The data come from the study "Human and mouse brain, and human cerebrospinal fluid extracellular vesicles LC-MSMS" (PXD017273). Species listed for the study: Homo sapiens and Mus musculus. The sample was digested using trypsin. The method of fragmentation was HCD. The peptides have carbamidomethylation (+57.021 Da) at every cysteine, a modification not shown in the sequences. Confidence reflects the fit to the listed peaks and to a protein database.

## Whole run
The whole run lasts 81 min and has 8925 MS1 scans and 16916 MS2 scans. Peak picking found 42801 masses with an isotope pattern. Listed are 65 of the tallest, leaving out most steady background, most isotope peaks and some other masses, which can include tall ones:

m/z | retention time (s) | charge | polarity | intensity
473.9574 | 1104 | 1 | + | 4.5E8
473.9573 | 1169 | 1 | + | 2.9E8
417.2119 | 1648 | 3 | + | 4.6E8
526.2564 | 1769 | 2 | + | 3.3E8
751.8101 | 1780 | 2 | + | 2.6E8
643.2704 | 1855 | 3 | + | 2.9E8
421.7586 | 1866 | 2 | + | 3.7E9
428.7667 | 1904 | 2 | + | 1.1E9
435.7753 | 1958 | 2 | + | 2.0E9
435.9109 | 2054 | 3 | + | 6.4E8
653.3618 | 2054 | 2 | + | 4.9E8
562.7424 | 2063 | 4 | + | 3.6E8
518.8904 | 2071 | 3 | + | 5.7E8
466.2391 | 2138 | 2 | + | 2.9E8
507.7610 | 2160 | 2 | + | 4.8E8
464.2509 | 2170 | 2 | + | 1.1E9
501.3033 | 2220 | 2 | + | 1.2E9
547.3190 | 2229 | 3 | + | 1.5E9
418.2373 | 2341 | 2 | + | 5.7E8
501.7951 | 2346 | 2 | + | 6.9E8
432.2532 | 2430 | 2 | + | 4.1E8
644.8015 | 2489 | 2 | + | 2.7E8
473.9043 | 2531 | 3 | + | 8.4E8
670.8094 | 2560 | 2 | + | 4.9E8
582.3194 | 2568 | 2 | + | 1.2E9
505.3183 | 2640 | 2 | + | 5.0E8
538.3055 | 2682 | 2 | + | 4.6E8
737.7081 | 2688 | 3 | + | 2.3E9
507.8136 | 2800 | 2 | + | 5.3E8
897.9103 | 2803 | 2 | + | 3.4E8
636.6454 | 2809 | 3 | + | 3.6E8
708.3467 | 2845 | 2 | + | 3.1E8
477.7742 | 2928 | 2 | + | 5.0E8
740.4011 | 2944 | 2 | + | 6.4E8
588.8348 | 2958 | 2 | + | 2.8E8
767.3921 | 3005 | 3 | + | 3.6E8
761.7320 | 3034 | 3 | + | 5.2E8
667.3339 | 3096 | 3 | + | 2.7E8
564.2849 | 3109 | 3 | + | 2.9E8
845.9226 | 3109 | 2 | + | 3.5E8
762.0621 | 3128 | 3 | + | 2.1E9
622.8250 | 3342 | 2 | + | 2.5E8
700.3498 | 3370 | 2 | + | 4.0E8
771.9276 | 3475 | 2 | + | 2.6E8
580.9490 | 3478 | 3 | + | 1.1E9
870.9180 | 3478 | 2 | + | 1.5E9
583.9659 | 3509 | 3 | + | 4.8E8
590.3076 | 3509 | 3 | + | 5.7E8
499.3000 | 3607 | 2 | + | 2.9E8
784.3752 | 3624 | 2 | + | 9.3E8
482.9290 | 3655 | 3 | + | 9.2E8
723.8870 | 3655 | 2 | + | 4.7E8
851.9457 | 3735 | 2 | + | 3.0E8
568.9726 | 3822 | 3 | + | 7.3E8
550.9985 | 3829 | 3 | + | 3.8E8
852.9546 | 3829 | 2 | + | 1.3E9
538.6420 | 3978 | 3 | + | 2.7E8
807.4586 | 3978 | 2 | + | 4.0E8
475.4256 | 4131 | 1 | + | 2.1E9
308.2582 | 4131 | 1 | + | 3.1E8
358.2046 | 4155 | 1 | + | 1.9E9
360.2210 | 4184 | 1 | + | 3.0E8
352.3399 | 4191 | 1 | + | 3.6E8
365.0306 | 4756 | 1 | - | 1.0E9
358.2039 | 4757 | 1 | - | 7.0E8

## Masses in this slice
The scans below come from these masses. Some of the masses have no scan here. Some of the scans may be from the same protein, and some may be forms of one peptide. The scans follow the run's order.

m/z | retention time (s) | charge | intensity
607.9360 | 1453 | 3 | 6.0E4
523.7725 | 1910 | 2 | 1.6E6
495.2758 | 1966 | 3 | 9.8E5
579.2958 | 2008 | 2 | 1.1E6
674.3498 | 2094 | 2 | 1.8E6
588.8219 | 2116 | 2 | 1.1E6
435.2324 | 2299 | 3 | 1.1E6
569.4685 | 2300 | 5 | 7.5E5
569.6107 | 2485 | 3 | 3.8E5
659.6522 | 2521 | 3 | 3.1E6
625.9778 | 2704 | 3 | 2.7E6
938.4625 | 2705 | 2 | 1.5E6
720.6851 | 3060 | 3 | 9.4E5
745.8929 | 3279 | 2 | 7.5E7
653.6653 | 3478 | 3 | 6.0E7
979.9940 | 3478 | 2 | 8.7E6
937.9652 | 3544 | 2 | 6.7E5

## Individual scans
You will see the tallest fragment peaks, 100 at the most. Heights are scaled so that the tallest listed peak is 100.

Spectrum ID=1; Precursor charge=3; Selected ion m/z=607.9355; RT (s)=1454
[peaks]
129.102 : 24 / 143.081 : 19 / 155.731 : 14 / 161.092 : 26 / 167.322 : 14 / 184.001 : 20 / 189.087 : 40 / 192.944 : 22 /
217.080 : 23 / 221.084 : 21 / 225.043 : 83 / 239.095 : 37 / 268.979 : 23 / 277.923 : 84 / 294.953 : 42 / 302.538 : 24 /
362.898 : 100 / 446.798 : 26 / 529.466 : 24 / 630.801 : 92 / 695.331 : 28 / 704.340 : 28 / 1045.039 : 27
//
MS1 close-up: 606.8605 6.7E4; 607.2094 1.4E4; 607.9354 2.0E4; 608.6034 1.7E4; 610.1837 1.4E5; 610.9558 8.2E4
Assignments: 630.801 [y(11)++]; 189.087 [b(2)]; 695.331 [y(12)++]; 704.340 [y(6)]; 161.092 [a(2)]
Likeliest peptide: TSEDEPSEKDALQCGR
ID confidence: 90%

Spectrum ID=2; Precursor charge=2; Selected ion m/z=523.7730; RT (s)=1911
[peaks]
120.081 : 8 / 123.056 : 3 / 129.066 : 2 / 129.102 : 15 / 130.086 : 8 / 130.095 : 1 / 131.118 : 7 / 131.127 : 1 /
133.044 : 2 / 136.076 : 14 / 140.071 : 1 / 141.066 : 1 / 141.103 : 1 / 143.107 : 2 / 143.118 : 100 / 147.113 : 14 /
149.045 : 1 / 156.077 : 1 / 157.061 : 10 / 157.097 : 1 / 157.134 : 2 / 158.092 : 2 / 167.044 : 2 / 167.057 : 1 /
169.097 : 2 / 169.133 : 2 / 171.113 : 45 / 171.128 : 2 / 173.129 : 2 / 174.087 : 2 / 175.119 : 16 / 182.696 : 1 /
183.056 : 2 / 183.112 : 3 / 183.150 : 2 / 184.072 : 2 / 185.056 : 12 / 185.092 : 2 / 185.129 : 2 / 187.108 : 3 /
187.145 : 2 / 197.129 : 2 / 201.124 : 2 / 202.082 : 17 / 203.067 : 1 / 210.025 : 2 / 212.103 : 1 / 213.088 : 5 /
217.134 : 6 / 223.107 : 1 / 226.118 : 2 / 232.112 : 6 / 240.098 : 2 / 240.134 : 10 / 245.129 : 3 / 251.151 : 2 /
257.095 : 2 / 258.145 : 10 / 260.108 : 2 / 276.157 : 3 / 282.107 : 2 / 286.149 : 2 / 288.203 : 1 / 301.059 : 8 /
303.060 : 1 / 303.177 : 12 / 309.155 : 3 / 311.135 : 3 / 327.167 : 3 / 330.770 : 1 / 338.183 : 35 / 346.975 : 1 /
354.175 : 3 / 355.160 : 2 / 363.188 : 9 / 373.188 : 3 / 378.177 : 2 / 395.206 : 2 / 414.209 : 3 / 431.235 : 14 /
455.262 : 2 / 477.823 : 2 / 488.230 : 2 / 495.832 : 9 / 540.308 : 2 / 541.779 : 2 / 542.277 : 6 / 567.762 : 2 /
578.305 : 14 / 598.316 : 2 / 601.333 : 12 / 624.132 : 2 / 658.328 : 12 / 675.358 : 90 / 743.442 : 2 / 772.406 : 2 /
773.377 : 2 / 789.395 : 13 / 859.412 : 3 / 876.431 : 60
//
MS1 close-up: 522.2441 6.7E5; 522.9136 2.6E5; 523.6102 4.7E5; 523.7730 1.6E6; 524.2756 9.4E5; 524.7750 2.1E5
Assignments: 143.118 [a(2)]; 675.358 [y(5)]; 876.431 [y(7)]; 171.113 [b(2)]; 338.183 [y(5)++]; 202.082 [internal SN]; 175.119 [y(1)]; 578.305 [y(4)]; 431.235 [y(3)]; 789.395 [y(6)]; 303.177 [y(2)]; 658.328 [y(5)-NH3]; 240.134 [b(3)-H2O]; 258.145 [b(3)]; 120.081 [F immonium]; 217.134 [internal PF-CO]; 859.412 [y(7)-NH3]; 373.188 [internal PFQ]; 245.129 [internal PF]; 187.108 [internal VS]; 354.175 [b(4)-H2O]; 414.209 [y(3)-NH3]; 169.097 [internal VS-H2O]; 174.087 [internal SN-CO]; 184.072 [internal SN-H2O]; 286.149 [y(2)-NH3]; 158.092 [y(1)-NH3]; 395.206 [y(6)++]; 355.160 [b(4)-NH3]; 212.103 [internal NP]
Likeliest peptide: AVSNPFQQR
ID confidence: 99%

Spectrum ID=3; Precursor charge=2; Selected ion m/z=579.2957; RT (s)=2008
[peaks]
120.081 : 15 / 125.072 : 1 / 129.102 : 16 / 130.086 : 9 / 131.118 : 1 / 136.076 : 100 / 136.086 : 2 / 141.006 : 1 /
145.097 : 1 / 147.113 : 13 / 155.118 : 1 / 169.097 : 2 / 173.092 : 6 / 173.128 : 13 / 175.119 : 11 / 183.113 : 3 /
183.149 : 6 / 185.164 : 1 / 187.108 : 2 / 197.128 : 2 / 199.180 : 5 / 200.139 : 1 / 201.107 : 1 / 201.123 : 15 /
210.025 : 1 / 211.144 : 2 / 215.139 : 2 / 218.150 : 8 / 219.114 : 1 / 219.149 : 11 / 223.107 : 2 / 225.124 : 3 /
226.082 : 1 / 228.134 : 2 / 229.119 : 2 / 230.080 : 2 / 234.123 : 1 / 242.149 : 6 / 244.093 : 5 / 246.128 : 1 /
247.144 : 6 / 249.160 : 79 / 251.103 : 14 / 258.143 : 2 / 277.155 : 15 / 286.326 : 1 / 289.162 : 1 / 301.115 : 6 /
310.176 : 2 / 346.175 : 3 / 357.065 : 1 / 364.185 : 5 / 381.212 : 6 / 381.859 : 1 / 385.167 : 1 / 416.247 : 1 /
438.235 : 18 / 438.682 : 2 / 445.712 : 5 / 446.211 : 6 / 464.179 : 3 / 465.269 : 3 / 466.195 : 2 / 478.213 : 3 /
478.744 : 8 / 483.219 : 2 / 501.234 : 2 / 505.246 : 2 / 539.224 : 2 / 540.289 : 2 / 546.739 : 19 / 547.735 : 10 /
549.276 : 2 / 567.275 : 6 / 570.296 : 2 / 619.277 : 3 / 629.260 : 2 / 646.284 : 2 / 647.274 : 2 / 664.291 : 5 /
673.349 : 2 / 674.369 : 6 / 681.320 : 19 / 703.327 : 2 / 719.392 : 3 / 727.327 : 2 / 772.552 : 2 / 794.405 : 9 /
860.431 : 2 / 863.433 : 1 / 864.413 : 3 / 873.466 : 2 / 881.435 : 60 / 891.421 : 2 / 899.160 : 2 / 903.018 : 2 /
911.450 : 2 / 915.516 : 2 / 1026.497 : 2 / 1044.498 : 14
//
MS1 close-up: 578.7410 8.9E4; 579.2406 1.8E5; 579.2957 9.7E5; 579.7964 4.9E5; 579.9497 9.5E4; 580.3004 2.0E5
Assignments: 136.076 [Y immonium]; 249.160 [a(2)]; 881.435 [y(8)]; 681.320 [y(6)]; 438.235 [y(4)]; 129.102 [y(1)-H2O]; 201.123 [y(2)-NH3]; 277.155 [b(2)]; 251.103 [internal YS]; 1044.498 [y(9)]; 147.113 [y(1)]; 130.086 [y(1)-NH3]; 794.405 [y(7)]; 218.150 [y(2)]; 301.115 [internal NEG]; 567.275 [y(5)]; 381.212 [y(3)]; 364.185 [b(3)]; 244.093 [internal NE]; 664.291 [y(6)-NH3]; 864.413 [y(8)-NH3]; 346.175 [b(3)-H2O]; 464.179 [internal NEGY]; 1026.497 [y(9)-H2O]; 570.296 [precursor-H2O++]; 228.134 [internal LN]; 703.327 [b(6)-NH3]; 223.107 [internal YS-CO]; 863.433 [y(8)-H2O]; 226.082 [internal NE-H2O]; 200.139 [y(2)-H2O]
Likeliest peptide: IYSLNEGYAK
ID confidence: 99%

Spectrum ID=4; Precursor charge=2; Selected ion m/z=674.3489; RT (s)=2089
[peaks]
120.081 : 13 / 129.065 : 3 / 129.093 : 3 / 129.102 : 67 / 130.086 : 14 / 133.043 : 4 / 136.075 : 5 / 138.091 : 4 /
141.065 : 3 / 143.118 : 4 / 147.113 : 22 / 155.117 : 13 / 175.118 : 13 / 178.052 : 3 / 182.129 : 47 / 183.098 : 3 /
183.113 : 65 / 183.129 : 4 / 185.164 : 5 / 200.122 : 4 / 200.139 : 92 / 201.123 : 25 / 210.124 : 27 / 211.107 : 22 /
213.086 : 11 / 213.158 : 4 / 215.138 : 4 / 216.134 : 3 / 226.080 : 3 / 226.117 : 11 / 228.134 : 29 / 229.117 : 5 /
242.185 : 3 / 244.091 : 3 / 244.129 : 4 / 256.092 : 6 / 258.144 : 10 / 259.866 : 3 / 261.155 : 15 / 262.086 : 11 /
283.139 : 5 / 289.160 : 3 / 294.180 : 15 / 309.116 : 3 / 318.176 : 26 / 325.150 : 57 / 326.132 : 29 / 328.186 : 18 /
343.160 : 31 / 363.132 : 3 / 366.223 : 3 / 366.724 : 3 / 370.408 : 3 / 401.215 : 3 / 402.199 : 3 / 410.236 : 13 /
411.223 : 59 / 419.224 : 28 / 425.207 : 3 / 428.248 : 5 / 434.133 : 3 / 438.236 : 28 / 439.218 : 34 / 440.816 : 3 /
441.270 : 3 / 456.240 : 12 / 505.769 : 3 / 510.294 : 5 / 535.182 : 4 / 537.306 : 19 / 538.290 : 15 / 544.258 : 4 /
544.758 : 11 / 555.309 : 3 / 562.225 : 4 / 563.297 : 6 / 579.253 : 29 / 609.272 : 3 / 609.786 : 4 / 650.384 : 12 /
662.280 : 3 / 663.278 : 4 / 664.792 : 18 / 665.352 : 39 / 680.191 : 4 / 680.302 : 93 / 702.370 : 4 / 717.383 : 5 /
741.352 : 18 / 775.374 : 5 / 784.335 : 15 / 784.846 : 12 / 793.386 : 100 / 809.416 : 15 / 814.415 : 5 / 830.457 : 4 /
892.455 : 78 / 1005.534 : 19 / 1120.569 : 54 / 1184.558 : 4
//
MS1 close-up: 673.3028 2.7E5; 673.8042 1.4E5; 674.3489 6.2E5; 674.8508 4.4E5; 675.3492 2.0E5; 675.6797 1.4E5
Assignments: 793.386 [y(7)]; 680.302 [y(6)]; 200.139 [a(2)]; 892.455 [y(8)]; 129.102 [y(1)-H2O]; 325.150 [b(3)-H2O]; 1120.569 [y(10)]; 439.218 [b(4)-NH3]; 343.160 [b(3)]; 228.134 [b(2)]; 326.132 [b(3)-NH3]; 579.253 [y(5)]; 438.236 [b(4)-H2O]; 419.224 [y(4)]; 210.124 [b(2)-H2O]; 318.176 [y(3)]; 201.123 [internal DI-CO]; 211.107 [b(2)-NH3]; 147.113 [y(1)]; 1005.534 [y(9)]; 537.306 [b(5)-H2O]; 328.186 [internal VDI]; 538.290 [b(5)-NH3]; 261.155 [y(2)]; 130.086 [y(1)-NH3]; 650.384 [b(6)-H2O]; 456.240 [b(4)]; 262.086 [internal TC]; 185.164 [internal IV-CO]; 428.248 [a(4)]; 229.117 [internal DI]; 775.374 [y(7)-H2O]; 663.278 [y(6)-NH3]; 562.225 [y(5)-NH3]; 244.129 [y(2)-NH3]; 1184.558 [b(11)-NH3]; 215.138 [internal IT]; 133.043 [C(cam) immonium]; 213.158 [internal IV]; 555.309 [b(5)]; 363.132 [internal TCT]; 441.270 [internal DIVI]; 402.199 [y(4)-NH3]; 401.215 [y(4)-H2O]
Likeliest peptide: QVDIVITCTGNK
ID confidence: 99%

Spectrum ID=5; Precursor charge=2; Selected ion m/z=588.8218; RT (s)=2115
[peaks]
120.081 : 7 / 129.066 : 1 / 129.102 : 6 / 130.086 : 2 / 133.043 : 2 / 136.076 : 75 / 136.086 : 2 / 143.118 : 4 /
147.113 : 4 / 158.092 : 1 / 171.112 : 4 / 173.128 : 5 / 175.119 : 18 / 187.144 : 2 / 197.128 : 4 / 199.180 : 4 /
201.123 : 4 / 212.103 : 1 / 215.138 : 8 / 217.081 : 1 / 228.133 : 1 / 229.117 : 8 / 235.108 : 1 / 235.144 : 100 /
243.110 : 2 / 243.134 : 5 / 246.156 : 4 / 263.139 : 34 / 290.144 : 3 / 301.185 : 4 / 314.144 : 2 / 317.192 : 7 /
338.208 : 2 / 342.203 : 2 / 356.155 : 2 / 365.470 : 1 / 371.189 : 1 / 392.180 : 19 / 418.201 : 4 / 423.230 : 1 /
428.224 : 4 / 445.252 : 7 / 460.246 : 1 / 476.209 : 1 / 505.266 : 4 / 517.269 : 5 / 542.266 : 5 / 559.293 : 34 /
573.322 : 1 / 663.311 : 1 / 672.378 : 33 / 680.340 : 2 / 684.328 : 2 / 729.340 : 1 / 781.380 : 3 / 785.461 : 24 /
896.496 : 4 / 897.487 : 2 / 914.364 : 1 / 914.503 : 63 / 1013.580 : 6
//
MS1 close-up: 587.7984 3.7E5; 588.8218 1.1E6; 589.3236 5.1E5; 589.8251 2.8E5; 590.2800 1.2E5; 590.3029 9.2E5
Assignments: 235.144 [a(2)]; 136.076 [Y immonium]; 914.503 [y(8)]; 559.293 [y(5)]; 263.139 [b(2)]; 672.378 [y(6)]; 785.461 [y(7)]; 392.180 [b(3)]; 175.119 [y(1)]; 229.117 [internal VE]; 215.138 [internal EL-CO]; 445.252 [y(4)]; 317.192 [y(3)]; 1013.580 [y(9)]; 243.134 [internal EL]; 542.266 [y(5)-NH3]; 428.224 [y(4)-NH3]; 201.123 [internal VE-CO]; 896.496 [y(8)-H2O]; 246.156 [y(2)]; 505.266 [b(4)]; 243.110 [internal NQ]; 314.144 [internal NQA]; 342.203 [internal VEL]; 158.092 [y(1)-NH3]; 228.133 [internal IN]
Likeliest peptide: YVELINQAAR
ID confidence: 99%

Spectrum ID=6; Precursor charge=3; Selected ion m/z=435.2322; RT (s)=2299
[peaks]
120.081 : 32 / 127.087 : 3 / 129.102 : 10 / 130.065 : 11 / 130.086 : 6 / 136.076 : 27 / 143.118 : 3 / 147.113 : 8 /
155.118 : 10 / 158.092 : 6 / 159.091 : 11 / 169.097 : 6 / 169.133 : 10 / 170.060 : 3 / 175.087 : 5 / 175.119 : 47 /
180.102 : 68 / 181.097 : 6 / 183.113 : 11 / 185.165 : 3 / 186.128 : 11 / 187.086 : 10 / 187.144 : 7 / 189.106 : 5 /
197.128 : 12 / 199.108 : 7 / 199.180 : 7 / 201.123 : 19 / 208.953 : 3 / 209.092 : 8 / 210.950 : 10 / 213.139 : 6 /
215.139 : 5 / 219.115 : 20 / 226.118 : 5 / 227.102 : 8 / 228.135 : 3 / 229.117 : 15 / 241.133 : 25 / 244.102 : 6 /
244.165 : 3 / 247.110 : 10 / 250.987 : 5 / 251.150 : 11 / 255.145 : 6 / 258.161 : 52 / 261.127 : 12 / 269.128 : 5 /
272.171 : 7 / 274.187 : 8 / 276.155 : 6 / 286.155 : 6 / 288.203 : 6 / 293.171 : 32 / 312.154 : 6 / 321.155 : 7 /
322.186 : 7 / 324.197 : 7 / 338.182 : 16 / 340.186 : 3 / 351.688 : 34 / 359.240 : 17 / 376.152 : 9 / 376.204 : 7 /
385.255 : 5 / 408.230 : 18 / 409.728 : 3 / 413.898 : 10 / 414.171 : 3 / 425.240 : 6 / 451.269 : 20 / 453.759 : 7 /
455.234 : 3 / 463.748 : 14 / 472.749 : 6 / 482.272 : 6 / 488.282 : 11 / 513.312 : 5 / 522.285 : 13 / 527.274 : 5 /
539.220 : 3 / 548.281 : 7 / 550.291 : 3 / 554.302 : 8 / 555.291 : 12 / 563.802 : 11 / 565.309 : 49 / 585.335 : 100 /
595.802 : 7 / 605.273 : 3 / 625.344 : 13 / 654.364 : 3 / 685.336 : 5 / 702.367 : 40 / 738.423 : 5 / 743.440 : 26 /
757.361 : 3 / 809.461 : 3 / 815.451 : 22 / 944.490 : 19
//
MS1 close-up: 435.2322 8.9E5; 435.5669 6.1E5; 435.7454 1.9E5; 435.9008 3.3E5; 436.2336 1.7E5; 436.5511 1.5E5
Assignments: 565.309 [y(4)]; 175.119 [y(1)]; 702.367 [y(5)]; 351.688 [y(5)++]; 136.076 [Y immonium]; 815.451 [y(6)]; 451.269 [y(3)]; 944.490 [y(7)]; 408.230 [y(6)++]; 338.182 [y(2)]; 463.748 [y(7)-H2O++]; 522.285 [y(8)++]; 197.128 [b(2)-CH4SO]; 261.127 [b(2)]; 563.802 [y(9)-CH4SO++]; 413.898 [precursor-CH4SO+++]; 376.152 [internal M(ox)VE]; 548.281 [y(4)-NH3]; 321.155 [y(2)-NH3]; 595.802 [y(9)++]; 158.092 [y(1)-NH3]; 472.749 [y(7)++]; 425.240 [b(4)-CH4SO]; 685.336 [y(5)-NH3]
Likeliest peptide: LM(ox)VELHNLYR
ID confidence: 99%

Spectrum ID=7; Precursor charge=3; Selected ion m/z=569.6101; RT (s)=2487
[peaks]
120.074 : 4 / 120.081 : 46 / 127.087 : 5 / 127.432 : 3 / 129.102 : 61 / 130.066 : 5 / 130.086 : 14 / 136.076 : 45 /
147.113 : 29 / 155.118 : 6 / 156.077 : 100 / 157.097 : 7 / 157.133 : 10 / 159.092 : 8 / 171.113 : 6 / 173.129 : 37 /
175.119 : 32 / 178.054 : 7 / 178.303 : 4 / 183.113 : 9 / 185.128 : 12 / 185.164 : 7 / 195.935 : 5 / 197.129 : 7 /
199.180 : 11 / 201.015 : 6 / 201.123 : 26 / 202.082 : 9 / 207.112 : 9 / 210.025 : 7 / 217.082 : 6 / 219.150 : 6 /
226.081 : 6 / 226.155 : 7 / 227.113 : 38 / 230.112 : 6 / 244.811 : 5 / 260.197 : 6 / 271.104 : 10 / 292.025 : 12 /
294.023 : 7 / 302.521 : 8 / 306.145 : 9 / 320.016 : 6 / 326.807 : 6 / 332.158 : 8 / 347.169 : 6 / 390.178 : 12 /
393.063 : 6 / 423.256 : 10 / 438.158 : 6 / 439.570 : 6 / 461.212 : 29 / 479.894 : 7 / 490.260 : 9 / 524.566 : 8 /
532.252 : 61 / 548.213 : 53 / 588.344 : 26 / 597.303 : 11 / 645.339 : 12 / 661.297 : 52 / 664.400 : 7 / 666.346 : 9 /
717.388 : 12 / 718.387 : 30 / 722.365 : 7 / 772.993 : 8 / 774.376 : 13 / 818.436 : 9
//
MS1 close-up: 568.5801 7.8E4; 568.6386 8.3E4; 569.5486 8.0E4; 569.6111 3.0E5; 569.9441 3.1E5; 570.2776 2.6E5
Assignments: 156.077 [y(1)]; 532.252 [y(5)]; 548.213 [b(4)]; 661.297 [b(5)]; 136.076 [Y immonium]; 227.113 [y(2)]; 461.212 [y(4)]; 774.376 [b(6)]; 645.339 [y(6)]; 390.178 [y(3)]; 306.145 [internal AAY]
Likeliest peptide: RDM(ox)ELLSNSLAAYAH
ID confidence: 99%

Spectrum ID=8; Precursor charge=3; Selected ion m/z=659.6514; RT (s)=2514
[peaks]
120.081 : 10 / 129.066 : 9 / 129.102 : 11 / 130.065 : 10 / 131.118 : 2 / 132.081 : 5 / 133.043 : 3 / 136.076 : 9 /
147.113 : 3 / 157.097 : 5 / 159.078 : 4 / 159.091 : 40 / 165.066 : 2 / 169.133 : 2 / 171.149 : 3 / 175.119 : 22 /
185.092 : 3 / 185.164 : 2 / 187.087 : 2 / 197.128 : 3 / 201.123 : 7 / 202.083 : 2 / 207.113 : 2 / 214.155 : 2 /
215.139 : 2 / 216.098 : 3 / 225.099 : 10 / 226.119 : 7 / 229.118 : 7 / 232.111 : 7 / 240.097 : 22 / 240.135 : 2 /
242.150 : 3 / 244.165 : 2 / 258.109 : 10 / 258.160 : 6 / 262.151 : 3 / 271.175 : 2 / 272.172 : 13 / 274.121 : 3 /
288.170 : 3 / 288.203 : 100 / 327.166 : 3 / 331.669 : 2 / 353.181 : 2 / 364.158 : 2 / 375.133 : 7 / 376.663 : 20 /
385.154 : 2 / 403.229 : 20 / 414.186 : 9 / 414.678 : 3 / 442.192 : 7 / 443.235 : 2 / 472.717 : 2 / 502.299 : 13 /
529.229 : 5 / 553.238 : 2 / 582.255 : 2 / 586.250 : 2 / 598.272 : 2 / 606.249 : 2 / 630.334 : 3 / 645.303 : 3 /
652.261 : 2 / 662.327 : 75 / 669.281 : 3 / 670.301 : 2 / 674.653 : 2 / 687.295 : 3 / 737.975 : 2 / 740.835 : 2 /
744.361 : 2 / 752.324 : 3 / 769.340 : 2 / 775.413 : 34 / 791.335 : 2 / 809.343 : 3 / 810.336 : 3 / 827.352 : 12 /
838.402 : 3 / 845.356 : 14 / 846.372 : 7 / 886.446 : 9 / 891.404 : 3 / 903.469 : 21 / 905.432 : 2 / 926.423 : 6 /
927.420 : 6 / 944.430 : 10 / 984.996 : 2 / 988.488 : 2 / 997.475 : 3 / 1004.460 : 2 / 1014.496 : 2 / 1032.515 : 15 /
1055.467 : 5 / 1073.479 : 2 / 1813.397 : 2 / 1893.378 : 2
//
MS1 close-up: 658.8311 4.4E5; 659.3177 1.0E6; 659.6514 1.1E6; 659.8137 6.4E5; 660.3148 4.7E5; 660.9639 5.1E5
Assignments: 288.203 [y(2)]; 662.327 [y(5)]; 775.413 [y(6)]; 175.119 [y(1)]; 240.097 [internal EQ-H2O]; 903.469 [y(7)]; 403.229 [y(3)]; 1032.515 [y(8)]; 845.356 [b(9)]; 502.299 [y(4)]; 827.352 [b(9)-H2O]; 258.109 [internal EQ]; 944.430 [b(10)]; 886.446 [y(7)-NH3]; 201.123 [internal VE-CO]; 226.119 [internal PQ]; 375.133 [internal CVD]; 442.192 [internal PQTN(deam)]; 229.118 [internal VE]; 927.420 [b(10)-H2O M+1]; 926.423 [b(10)-H2O]; 1055.467 [b(11)-H2O]; 157.097 [a(2)]; 529.229 [b(5)]; 159.078 [internal GT]; 242.150 [internal QI]; 185.092 [b(2)]; 645.303 [y(5)-NH3]; 669.281 [b(7)-H2O]; 133.043 [C(cam) immonium]; 274.121 [internal IC]; 327.166 [internal PQT]; 687.295 [b(7)]; 214.155 [internal QI-CO]; 586.250 [b(6)]; 1073.479 [b(11)]; 271.175 [y(2)-NH3]; 331.669 [y(5)++]; 1014.496 [y(8)-H2O]; 443.235 [y(7)-H2O++]
Likeliest peptide: SPQTN(deam)GTTGVEQICVDIR isolated at M+1
ID confidence: 85%

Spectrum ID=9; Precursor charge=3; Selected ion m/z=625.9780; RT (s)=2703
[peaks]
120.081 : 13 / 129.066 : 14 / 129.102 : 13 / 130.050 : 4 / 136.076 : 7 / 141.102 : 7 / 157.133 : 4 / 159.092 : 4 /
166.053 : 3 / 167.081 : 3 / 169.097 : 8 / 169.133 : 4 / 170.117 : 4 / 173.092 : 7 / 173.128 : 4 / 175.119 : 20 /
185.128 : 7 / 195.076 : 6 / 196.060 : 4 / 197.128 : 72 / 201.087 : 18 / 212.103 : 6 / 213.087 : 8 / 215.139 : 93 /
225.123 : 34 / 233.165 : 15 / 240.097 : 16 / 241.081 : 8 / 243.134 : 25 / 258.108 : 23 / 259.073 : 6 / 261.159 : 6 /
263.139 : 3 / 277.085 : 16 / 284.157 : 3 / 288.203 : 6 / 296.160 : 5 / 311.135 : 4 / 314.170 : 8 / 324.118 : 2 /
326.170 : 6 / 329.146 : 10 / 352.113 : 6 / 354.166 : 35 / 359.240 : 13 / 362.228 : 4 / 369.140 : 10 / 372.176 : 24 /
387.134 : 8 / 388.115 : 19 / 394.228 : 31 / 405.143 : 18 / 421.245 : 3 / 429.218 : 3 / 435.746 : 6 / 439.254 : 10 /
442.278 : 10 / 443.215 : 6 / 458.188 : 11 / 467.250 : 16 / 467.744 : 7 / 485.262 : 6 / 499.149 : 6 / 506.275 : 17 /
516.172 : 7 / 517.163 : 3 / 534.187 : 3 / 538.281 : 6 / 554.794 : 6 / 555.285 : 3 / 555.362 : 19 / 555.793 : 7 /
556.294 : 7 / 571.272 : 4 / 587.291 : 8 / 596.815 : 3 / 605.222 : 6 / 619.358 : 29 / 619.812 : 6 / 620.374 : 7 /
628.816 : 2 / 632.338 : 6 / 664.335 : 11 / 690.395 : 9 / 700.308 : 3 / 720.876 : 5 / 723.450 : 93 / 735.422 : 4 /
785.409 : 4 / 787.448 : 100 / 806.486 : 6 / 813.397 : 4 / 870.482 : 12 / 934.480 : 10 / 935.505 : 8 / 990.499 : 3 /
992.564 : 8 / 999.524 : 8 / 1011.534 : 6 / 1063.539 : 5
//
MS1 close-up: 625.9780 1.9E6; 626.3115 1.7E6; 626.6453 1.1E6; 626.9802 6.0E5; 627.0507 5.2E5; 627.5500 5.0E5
Assignments: 787.448 [y(7)]; 215.139 [a(2)]; 723.450 [y(7)-CH4SO]; 354.166 [b(3)-H2O]; 225.123 [b(2)-H2O]; 394.228 [y(7)++]; 619.358 [y(5)]; 243.134 [b(2)]; 372.176 [b(3)]; 258.108 [internal EQ]; 175.119 [y(1)]; 555.362 [y(5)-CH4SO]; 201.087 [internal AE]; 405.143 [internal QEM(ox)]; 506.275 [y(4)]; 240.097 [internal EQ-H2O]; 277.085 [internal EM(ox)]; 467.250 [b(4)-H2O]; 359.240 [y(3)]; 870.482 [y(8)-CH4SO]; 458.188 [internal AEQE]; 442.278 [y(4)-CH4SO]; 934.480 [y(8)]; 329.146 [internal AEQ]; 690.395 [y(6)]; 999.524 [y(9)-CH4SO]; 169.097 [internal PA]; 387.134 [internal QEM(ox)-H2O]; 314.170 [internal EIA]; 587.291 [y(10)-H2O++]; 185.128 [internal IA]; 556.294 [b(5)]; 141.102 [internal PA-CO]; 173.092 [internal AE-CO]; 467.744 [y(8)++]; 259.073 [internal EM(ox)-H2O]; 538.281 [b(5)-H2O]; 485.262 [b(4)]; 288.203 [y(2)]; 443.215 [internal EIAE]; 435.746 [y(8)-CH4SO++]; 296.160 [internal EIA-H2O]; 362.228 [y(7)-CH4SO++]; 157.133 [internal IA-CO]; 311.135 [internal AEQ-H2O]; 813.397 [b(7)]; 534.187 [internal EQEM(ox)]; 429.218 [internal M(ox)PAL]
Likeliest peptide: EIEIAEQEM(ox)PALM(ox)ALR
ID confidence: 99%

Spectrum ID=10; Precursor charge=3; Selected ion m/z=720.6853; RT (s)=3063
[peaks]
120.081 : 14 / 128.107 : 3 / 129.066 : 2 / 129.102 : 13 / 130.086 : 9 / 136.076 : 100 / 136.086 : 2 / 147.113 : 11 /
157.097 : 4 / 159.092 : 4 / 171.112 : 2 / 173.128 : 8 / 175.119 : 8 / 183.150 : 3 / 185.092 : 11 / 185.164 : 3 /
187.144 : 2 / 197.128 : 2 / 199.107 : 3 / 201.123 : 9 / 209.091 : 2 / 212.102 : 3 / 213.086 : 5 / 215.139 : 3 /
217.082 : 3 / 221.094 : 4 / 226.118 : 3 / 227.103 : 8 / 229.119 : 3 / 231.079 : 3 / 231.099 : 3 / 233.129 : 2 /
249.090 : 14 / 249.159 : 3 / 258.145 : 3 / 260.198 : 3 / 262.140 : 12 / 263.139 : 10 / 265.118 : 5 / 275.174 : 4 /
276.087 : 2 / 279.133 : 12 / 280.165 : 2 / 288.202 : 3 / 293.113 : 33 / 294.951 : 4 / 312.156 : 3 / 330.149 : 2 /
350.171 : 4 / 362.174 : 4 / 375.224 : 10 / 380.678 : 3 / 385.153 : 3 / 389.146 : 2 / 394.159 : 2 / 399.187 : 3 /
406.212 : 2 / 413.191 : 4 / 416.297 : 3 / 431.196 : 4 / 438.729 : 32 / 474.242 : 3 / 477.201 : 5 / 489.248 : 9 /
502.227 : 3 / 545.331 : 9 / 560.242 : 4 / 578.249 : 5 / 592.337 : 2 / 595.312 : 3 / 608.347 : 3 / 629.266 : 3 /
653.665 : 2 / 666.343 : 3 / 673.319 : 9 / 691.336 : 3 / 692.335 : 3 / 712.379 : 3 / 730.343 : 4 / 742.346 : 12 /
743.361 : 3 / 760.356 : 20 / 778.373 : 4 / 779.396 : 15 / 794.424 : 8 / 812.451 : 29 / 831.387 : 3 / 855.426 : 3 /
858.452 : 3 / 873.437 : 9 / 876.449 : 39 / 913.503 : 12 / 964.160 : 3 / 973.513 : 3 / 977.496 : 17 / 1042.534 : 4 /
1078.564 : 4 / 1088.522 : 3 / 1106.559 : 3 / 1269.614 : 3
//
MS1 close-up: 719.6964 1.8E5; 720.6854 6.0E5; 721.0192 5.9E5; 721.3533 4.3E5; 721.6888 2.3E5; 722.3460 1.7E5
Assignments: 136.076 [Y immonium]; 876.449 [y(8)]; 293.113 [internal YE]; 438.729 [y(8)++]; 812.451 [y(8)-CH4SO]; 760.356 [b(7)-H2O]; 977.496 [y(9)]; 779.396 [y(7)]; 249.090 [b(2)]; 129.102 [y(1)-H2O]; 913.503 [y(9)-CH4SO]; 262.140 [y(2)]; 185.092 [b(2)-CH4SO]; 147.113 [y(1)]; 375.224 [y(3)]; 130.086 [y(1)-NH3]; 201.123 [internal LS]; 489.248 [y(9)++]; 873.437 [b(8)-H2O]; 545.331 [y(5)]; 673.319 [b(6)-H2O]; 173.128 [internal LS-CO]; 265.118 [internal YE-CO]; 477.201 [b(4)]; 578.249 [b(5)]; 213.086 [internal ET-H2O]; 1042.534 [y(10)-CH4SO]; 221.094 [a(2)]; 560.242 [b(5)-H2O]; 362.174 [b(3)]; 1088.522 [y(10)-H2O]; 199.107 [internal TP]; 1269.614 [y(11)]; 217.082 [internal DT]; 691.336 [b(6)]; 231.079 [b(2)-H2O]; 231.099 [internal ET]; 215.139 [internal TL]; 229.119 [internal LD]; 394.159 [internal YET]; 197.128 [internal TL-H2O]; 389.146 [internal PSM(ox)G]; 187.144 [internal TL-CO]; 171.112 [internal GL]
Likeliest peptide: M(ox)TLDTLSIYETPSM(ox)GLLDK
ID confidence: 99%

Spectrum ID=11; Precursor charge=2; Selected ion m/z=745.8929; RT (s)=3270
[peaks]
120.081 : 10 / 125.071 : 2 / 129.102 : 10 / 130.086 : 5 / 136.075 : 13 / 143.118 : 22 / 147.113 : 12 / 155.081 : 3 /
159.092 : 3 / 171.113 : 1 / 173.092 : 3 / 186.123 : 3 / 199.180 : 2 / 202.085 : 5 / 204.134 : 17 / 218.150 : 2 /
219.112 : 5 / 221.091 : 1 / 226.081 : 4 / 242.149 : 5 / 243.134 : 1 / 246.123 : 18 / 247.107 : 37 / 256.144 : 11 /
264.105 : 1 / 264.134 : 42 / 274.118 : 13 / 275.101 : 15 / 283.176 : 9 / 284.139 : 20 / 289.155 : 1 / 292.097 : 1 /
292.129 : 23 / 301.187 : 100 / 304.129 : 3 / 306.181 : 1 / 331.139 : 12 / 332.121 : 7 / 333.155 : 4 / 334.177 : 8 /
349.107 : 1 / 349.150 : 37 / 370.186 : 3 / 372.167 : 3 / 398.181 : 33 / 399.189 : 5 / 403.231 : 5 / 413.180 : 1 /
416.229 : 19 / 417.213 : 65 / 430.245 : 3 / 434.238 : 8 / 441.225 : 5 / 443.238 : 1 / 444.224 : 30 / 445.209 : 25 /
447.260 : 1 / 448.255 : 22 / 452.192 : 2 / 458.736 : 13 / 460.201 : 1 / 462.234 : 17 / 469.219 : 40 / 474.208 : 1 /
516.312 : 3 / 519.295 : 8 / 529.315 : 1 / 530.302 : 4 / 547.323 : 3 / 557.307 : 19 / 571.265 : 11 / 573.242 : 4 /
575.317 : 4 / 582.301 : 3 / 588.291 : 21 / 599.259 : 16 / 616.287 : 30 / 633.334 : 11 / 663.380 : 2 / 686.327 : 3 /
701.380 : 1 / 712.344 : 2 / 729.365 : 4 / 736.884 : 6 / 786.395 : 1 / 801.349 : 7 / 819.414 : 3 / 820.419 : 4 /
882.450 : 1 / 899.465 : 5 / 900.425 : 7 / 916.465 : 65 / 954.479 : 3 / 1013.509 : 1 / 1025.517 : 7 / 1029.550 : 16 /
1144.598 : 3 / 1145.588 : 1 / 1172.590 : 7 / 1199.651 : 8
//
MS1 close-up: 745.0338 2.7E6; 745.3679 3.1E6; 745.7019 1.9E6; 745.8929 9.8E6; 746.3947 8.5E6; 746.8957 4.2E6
Assignments: 301.187 [y(3)]; 916.465 [y(8)]; 264.134 [a(2)]; 469.219 [internal PWNA]; 349.150 [b(3)]; 398.181 [internal PWN]; 444.224 [b(4)-H2O]; 616.287 [internal PWNAF]; 445.209 [b(4)-NH3]; 292.129 [b(2)]; 143.118 [internal GI-CO]; 448.255 [y(4)]; 284.139 [internal PW]; 557.307 [b(5)-H2O]; 462.234 [b(4)]; 204.134 [y(2)]; 1029.550 [y(9)]; 275.101 [b(2)-NH3]; 136.075 [Y immonium]; 458.736 [y(8)++]; 274.118 [b(2)-H2O]; 147.113 [y(1)]; 331.139 [b(3)-H2O]; 633.334 [y(6)]; 256.144 [internal PW-CO]; 120.081 [F immonium]; 129.102 [y(1)-H2O]; 283.176 [y(3)-H2O]; 1199.651 [y(11)]; 434.238 [a(4)]; 519.295 [y(5)]; 334.177 [internal YGI]; 1172.590 [b(10)-H2O]; 1025.517 [b(9)-H2O]; 332.121 [b(3)-NH3]; 736.884 [precursor-H2O++]; 130.086 [y(1)-NH3]; 219.112 [internal AF]; 333.155 [internal NAF]; 575.317 [b(5)]; 159.092 [W immonium]; 954.479 [b(8)-H2O]; 819.414 [y(7)]; 186.123 [y(2)-H2O]; 430.245 [y(4)-H2O]; 372.167 [internal WNA]; 155.081 [internal PG]; 547.323 [a(5)]; 221.091 [internal YG]; 171.113 [internal GI]; 447.260 [internal YGII]
Likeliest peptide: QYGIIPWNAFPGK
ID confidence: 99%

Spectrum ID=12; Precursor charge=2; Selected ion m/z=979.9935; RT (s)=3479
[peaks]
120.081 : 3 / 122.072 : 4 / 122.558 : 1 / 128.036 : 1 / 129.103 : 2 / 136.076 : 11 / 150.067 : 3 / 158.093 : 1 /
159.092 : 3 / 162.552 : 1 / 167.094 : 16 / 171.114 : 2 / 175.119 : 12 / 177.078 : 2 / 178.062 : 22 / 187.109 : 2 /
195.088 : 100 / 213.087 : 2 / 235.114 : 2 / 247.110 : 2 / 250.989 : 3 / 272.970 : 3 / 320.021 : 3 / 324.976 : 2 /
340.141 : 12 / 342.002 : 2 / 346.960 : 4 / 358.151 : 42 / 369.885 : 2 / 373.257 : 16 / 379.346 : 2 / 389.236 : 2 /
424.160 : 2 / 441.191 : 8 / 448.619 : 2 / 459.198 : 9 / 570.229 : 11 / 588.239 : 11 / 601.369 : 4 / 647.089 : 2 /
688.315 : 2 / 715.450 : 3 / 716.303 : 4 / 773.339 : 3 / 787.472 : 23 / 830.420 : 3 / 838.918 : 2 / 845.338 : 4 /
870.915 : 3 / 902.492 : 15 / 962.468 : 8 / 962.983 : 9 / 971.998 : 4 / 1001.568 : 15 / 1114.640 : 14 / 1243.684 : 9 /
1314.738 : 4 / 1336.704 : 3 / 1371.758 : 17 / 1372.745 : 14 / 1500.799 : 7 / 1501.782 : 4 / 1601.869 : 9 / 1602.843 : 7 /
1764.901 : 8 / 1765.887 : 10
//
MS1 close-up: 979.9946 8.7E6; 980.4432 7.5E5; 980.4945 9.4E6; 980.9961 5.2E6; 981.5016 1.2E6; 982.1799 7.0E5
Assignments: 195.088 [b(2)]; 358.151 [b(3)]; 787.472 [y(7)]; 1371.758 [y(13)]; 373.257 [y(3)]; 167.094 [a(2)]; 1001.568 [y(9)]; 902.492 [y(8)]; 1114.640 [y(10)]; 340.141 [b(3)-H2O]; 175.119 [y(1)]; 136.076 [Y immonium]; 570.229 [b(5)-H2O]; 588.239 [b(5)]; 1243.684 [y(11)]; 1601.869 [y(15)]; 459.198 [b(4)]; 441.191 [b(4)-H2O]; 1764.901 [y(16)]; 1500.799 [y(14)]; 1314.738 [y(12)]; 601.369 [y(5)]; 845.338 [b(8)]; 716.303 [b(7)]; 187.109 [internal SV]; 177.078 [b(2)-H2O]; 158.093 [y(1)-NH3]
Likeliest peptide: GHYTEGAELVDSVLDVVR
ID confidence: 99%

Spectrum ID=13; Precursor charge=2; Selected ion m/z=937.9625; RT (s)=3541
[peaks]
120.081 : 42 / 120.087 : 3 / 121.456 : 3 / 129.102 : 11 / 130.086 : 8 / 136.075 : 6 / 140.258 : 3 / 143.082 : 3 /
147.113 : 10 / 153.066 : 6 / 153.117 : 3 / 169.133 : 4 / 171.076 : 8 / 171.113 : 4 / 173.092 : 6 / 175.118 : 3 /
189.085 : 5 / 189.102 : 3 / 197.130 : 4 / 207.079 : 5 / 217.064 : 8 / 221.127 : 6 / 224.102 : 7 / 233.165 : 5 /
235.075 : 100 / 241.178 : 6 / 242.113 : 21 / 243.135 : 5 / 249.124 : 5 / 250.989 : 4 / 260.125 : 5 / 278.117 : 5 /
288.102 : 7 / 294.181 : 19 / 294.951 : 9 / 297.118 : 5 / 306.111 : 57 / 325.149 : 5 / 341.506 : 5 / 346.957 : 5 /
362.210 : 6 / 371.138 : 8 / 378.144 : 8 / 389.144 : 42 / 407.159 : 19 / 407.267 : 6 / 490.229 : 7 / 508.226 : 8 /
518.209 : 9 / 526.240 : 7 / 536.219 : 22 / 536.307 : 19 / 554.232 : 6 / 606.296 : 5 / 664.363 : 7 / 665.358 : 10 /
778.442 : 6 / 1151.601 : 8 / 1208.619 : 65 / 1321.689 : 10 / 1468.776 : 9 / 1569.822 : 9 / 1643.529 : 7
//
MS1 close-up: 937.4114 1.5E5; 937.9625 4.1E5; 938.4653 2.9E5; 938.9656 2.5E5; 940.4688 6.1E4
Assignments: 235.075 [b(2)]; 1208.619 [y(11)]; 306.111 [b(3)]; 389.144 [b(4)-H2O]; 120.081 [F immonium]; 536.219 [b(5)-H2O]; 242.113 [b(3)-CH4SO]; 294.181 [y(2)]; 536.307 [y(4)]; 407.159 [b(4)]; 129.102 [y(1)-H2O]; 147.113 [y(1)]; 1321.689 [y(12)]; 665.358 [y(5)]; 1468.776 [y(13)]; 1569.822 [y(14)]; 1151.601 [y(10)]; 130.086 [y(1)-NH3]; 171.076 [b(2)-CH4SO]; 217.064 [b(2)-H2O]; 288.102 [b(3)-H2O]; 490.229 [b(5)-CH4SO]; 554.232 [b(5)]; 173.092 [internal AT]; 778.442 [y(6)]; 407.267 [y(3)]; 221.127 [internal TF-CO]; 362.210 [internal TFI]; 260.125 [internal SAT]; 207.079 [a(2)]; 243.135 [internal IQ(deam)]; 278.117 [a(3)]; 249.124 [internal TF]; 189.085 [internal ST]; 171.113 [internal IG]
Likeliest peptide: M(ox)SATFIGNSTAIQ(deam)ELFK
ID confidence: 90%
Close rivals: M(ox)SATFIGN(deam)STAIQELFK, probability 5%

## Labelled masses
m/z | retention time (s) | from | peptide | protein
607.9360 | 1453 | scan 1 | TSEDEPSEKDALQCGR | FBP2
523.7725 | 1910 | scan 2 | AVSNPFQQR | TTYH1
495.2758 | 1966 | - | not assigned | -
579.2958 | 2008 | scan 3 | IYSLNEGYAK | FBP2 (or a close relative)
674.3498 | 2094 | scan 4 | QVDIVITCTGNK | AHCYL2
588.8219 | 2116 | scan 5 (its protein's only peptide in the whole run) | YVELINQAAR | ACE (rests on one peptide)
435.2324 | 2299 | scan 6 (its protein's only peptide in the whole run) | LM(ox)VELHNLYR | PI16 (rests on one peptide)
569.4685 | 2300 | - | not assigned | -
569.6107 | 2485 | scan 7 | RDM(ox)ELLSNSLAAYAH | EVA1B
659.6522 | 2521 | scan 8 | SPQTN(deam)GTTGVEQICVDIR isolated at M+1 | GPM6B (or a close relative)
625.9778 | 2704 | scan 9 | EIEIAEQEM(ox)PALM(ox)ALR | AHCYL2
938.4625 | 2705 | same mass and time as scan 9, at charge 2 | EIEIAEQEM(ox)PALM(ox)ALR | AHCYL2
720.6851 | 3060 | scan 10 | M(ox)TLDTLSIYETPSM(ox)GLLDK | EIF3B
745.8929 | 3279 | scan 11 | QYGIIPWNAFPGK | GPM6B (or a close relative)
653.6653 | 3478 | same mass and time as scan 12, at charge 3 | GHYTEGAELVDSVLDVVR | TUBB4B (or a close relative)
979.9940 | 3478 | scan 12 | GHYTEGAELVDSVLDVVR | TUBB4B (or a close relative)
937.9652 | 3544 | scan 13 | M(ox)SATFIGNSTAIQ(deam)ELFK (site uncertain) | TUBB4B (or a close relative)

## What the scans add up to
- Scans 1 and 3: 2 peptides of Fructose-1,6-bisphosphatase isozyme 2 (FBP2, O00757). These scans cover residues 143-158 and 209-218 of its 339 residues. 1 of the peptides could also come from a close relative.
- Scans 4 and 9: 2 peptides of Adenosylhomocysteinase 3 (AHCYL2, Q96HN2). These scans cover residues 200-215 and 447-458 of its 611 residues.
- Scans 8 and 11: 2 peptides of Isoform 4 of Neuronal membrane glycoprotein M6-b (GPM6B, Q13491-4). These scans cover residues 213-243 of its 328 residues. Each could also come from a close relative.
- Scans 12 and 13: 2 peptides of Tubulin beta-4B chain (TUBB4B, P68371). These scans cover residues 104-121 and 363-379 of its 445 residues. Each could also come from a close relative.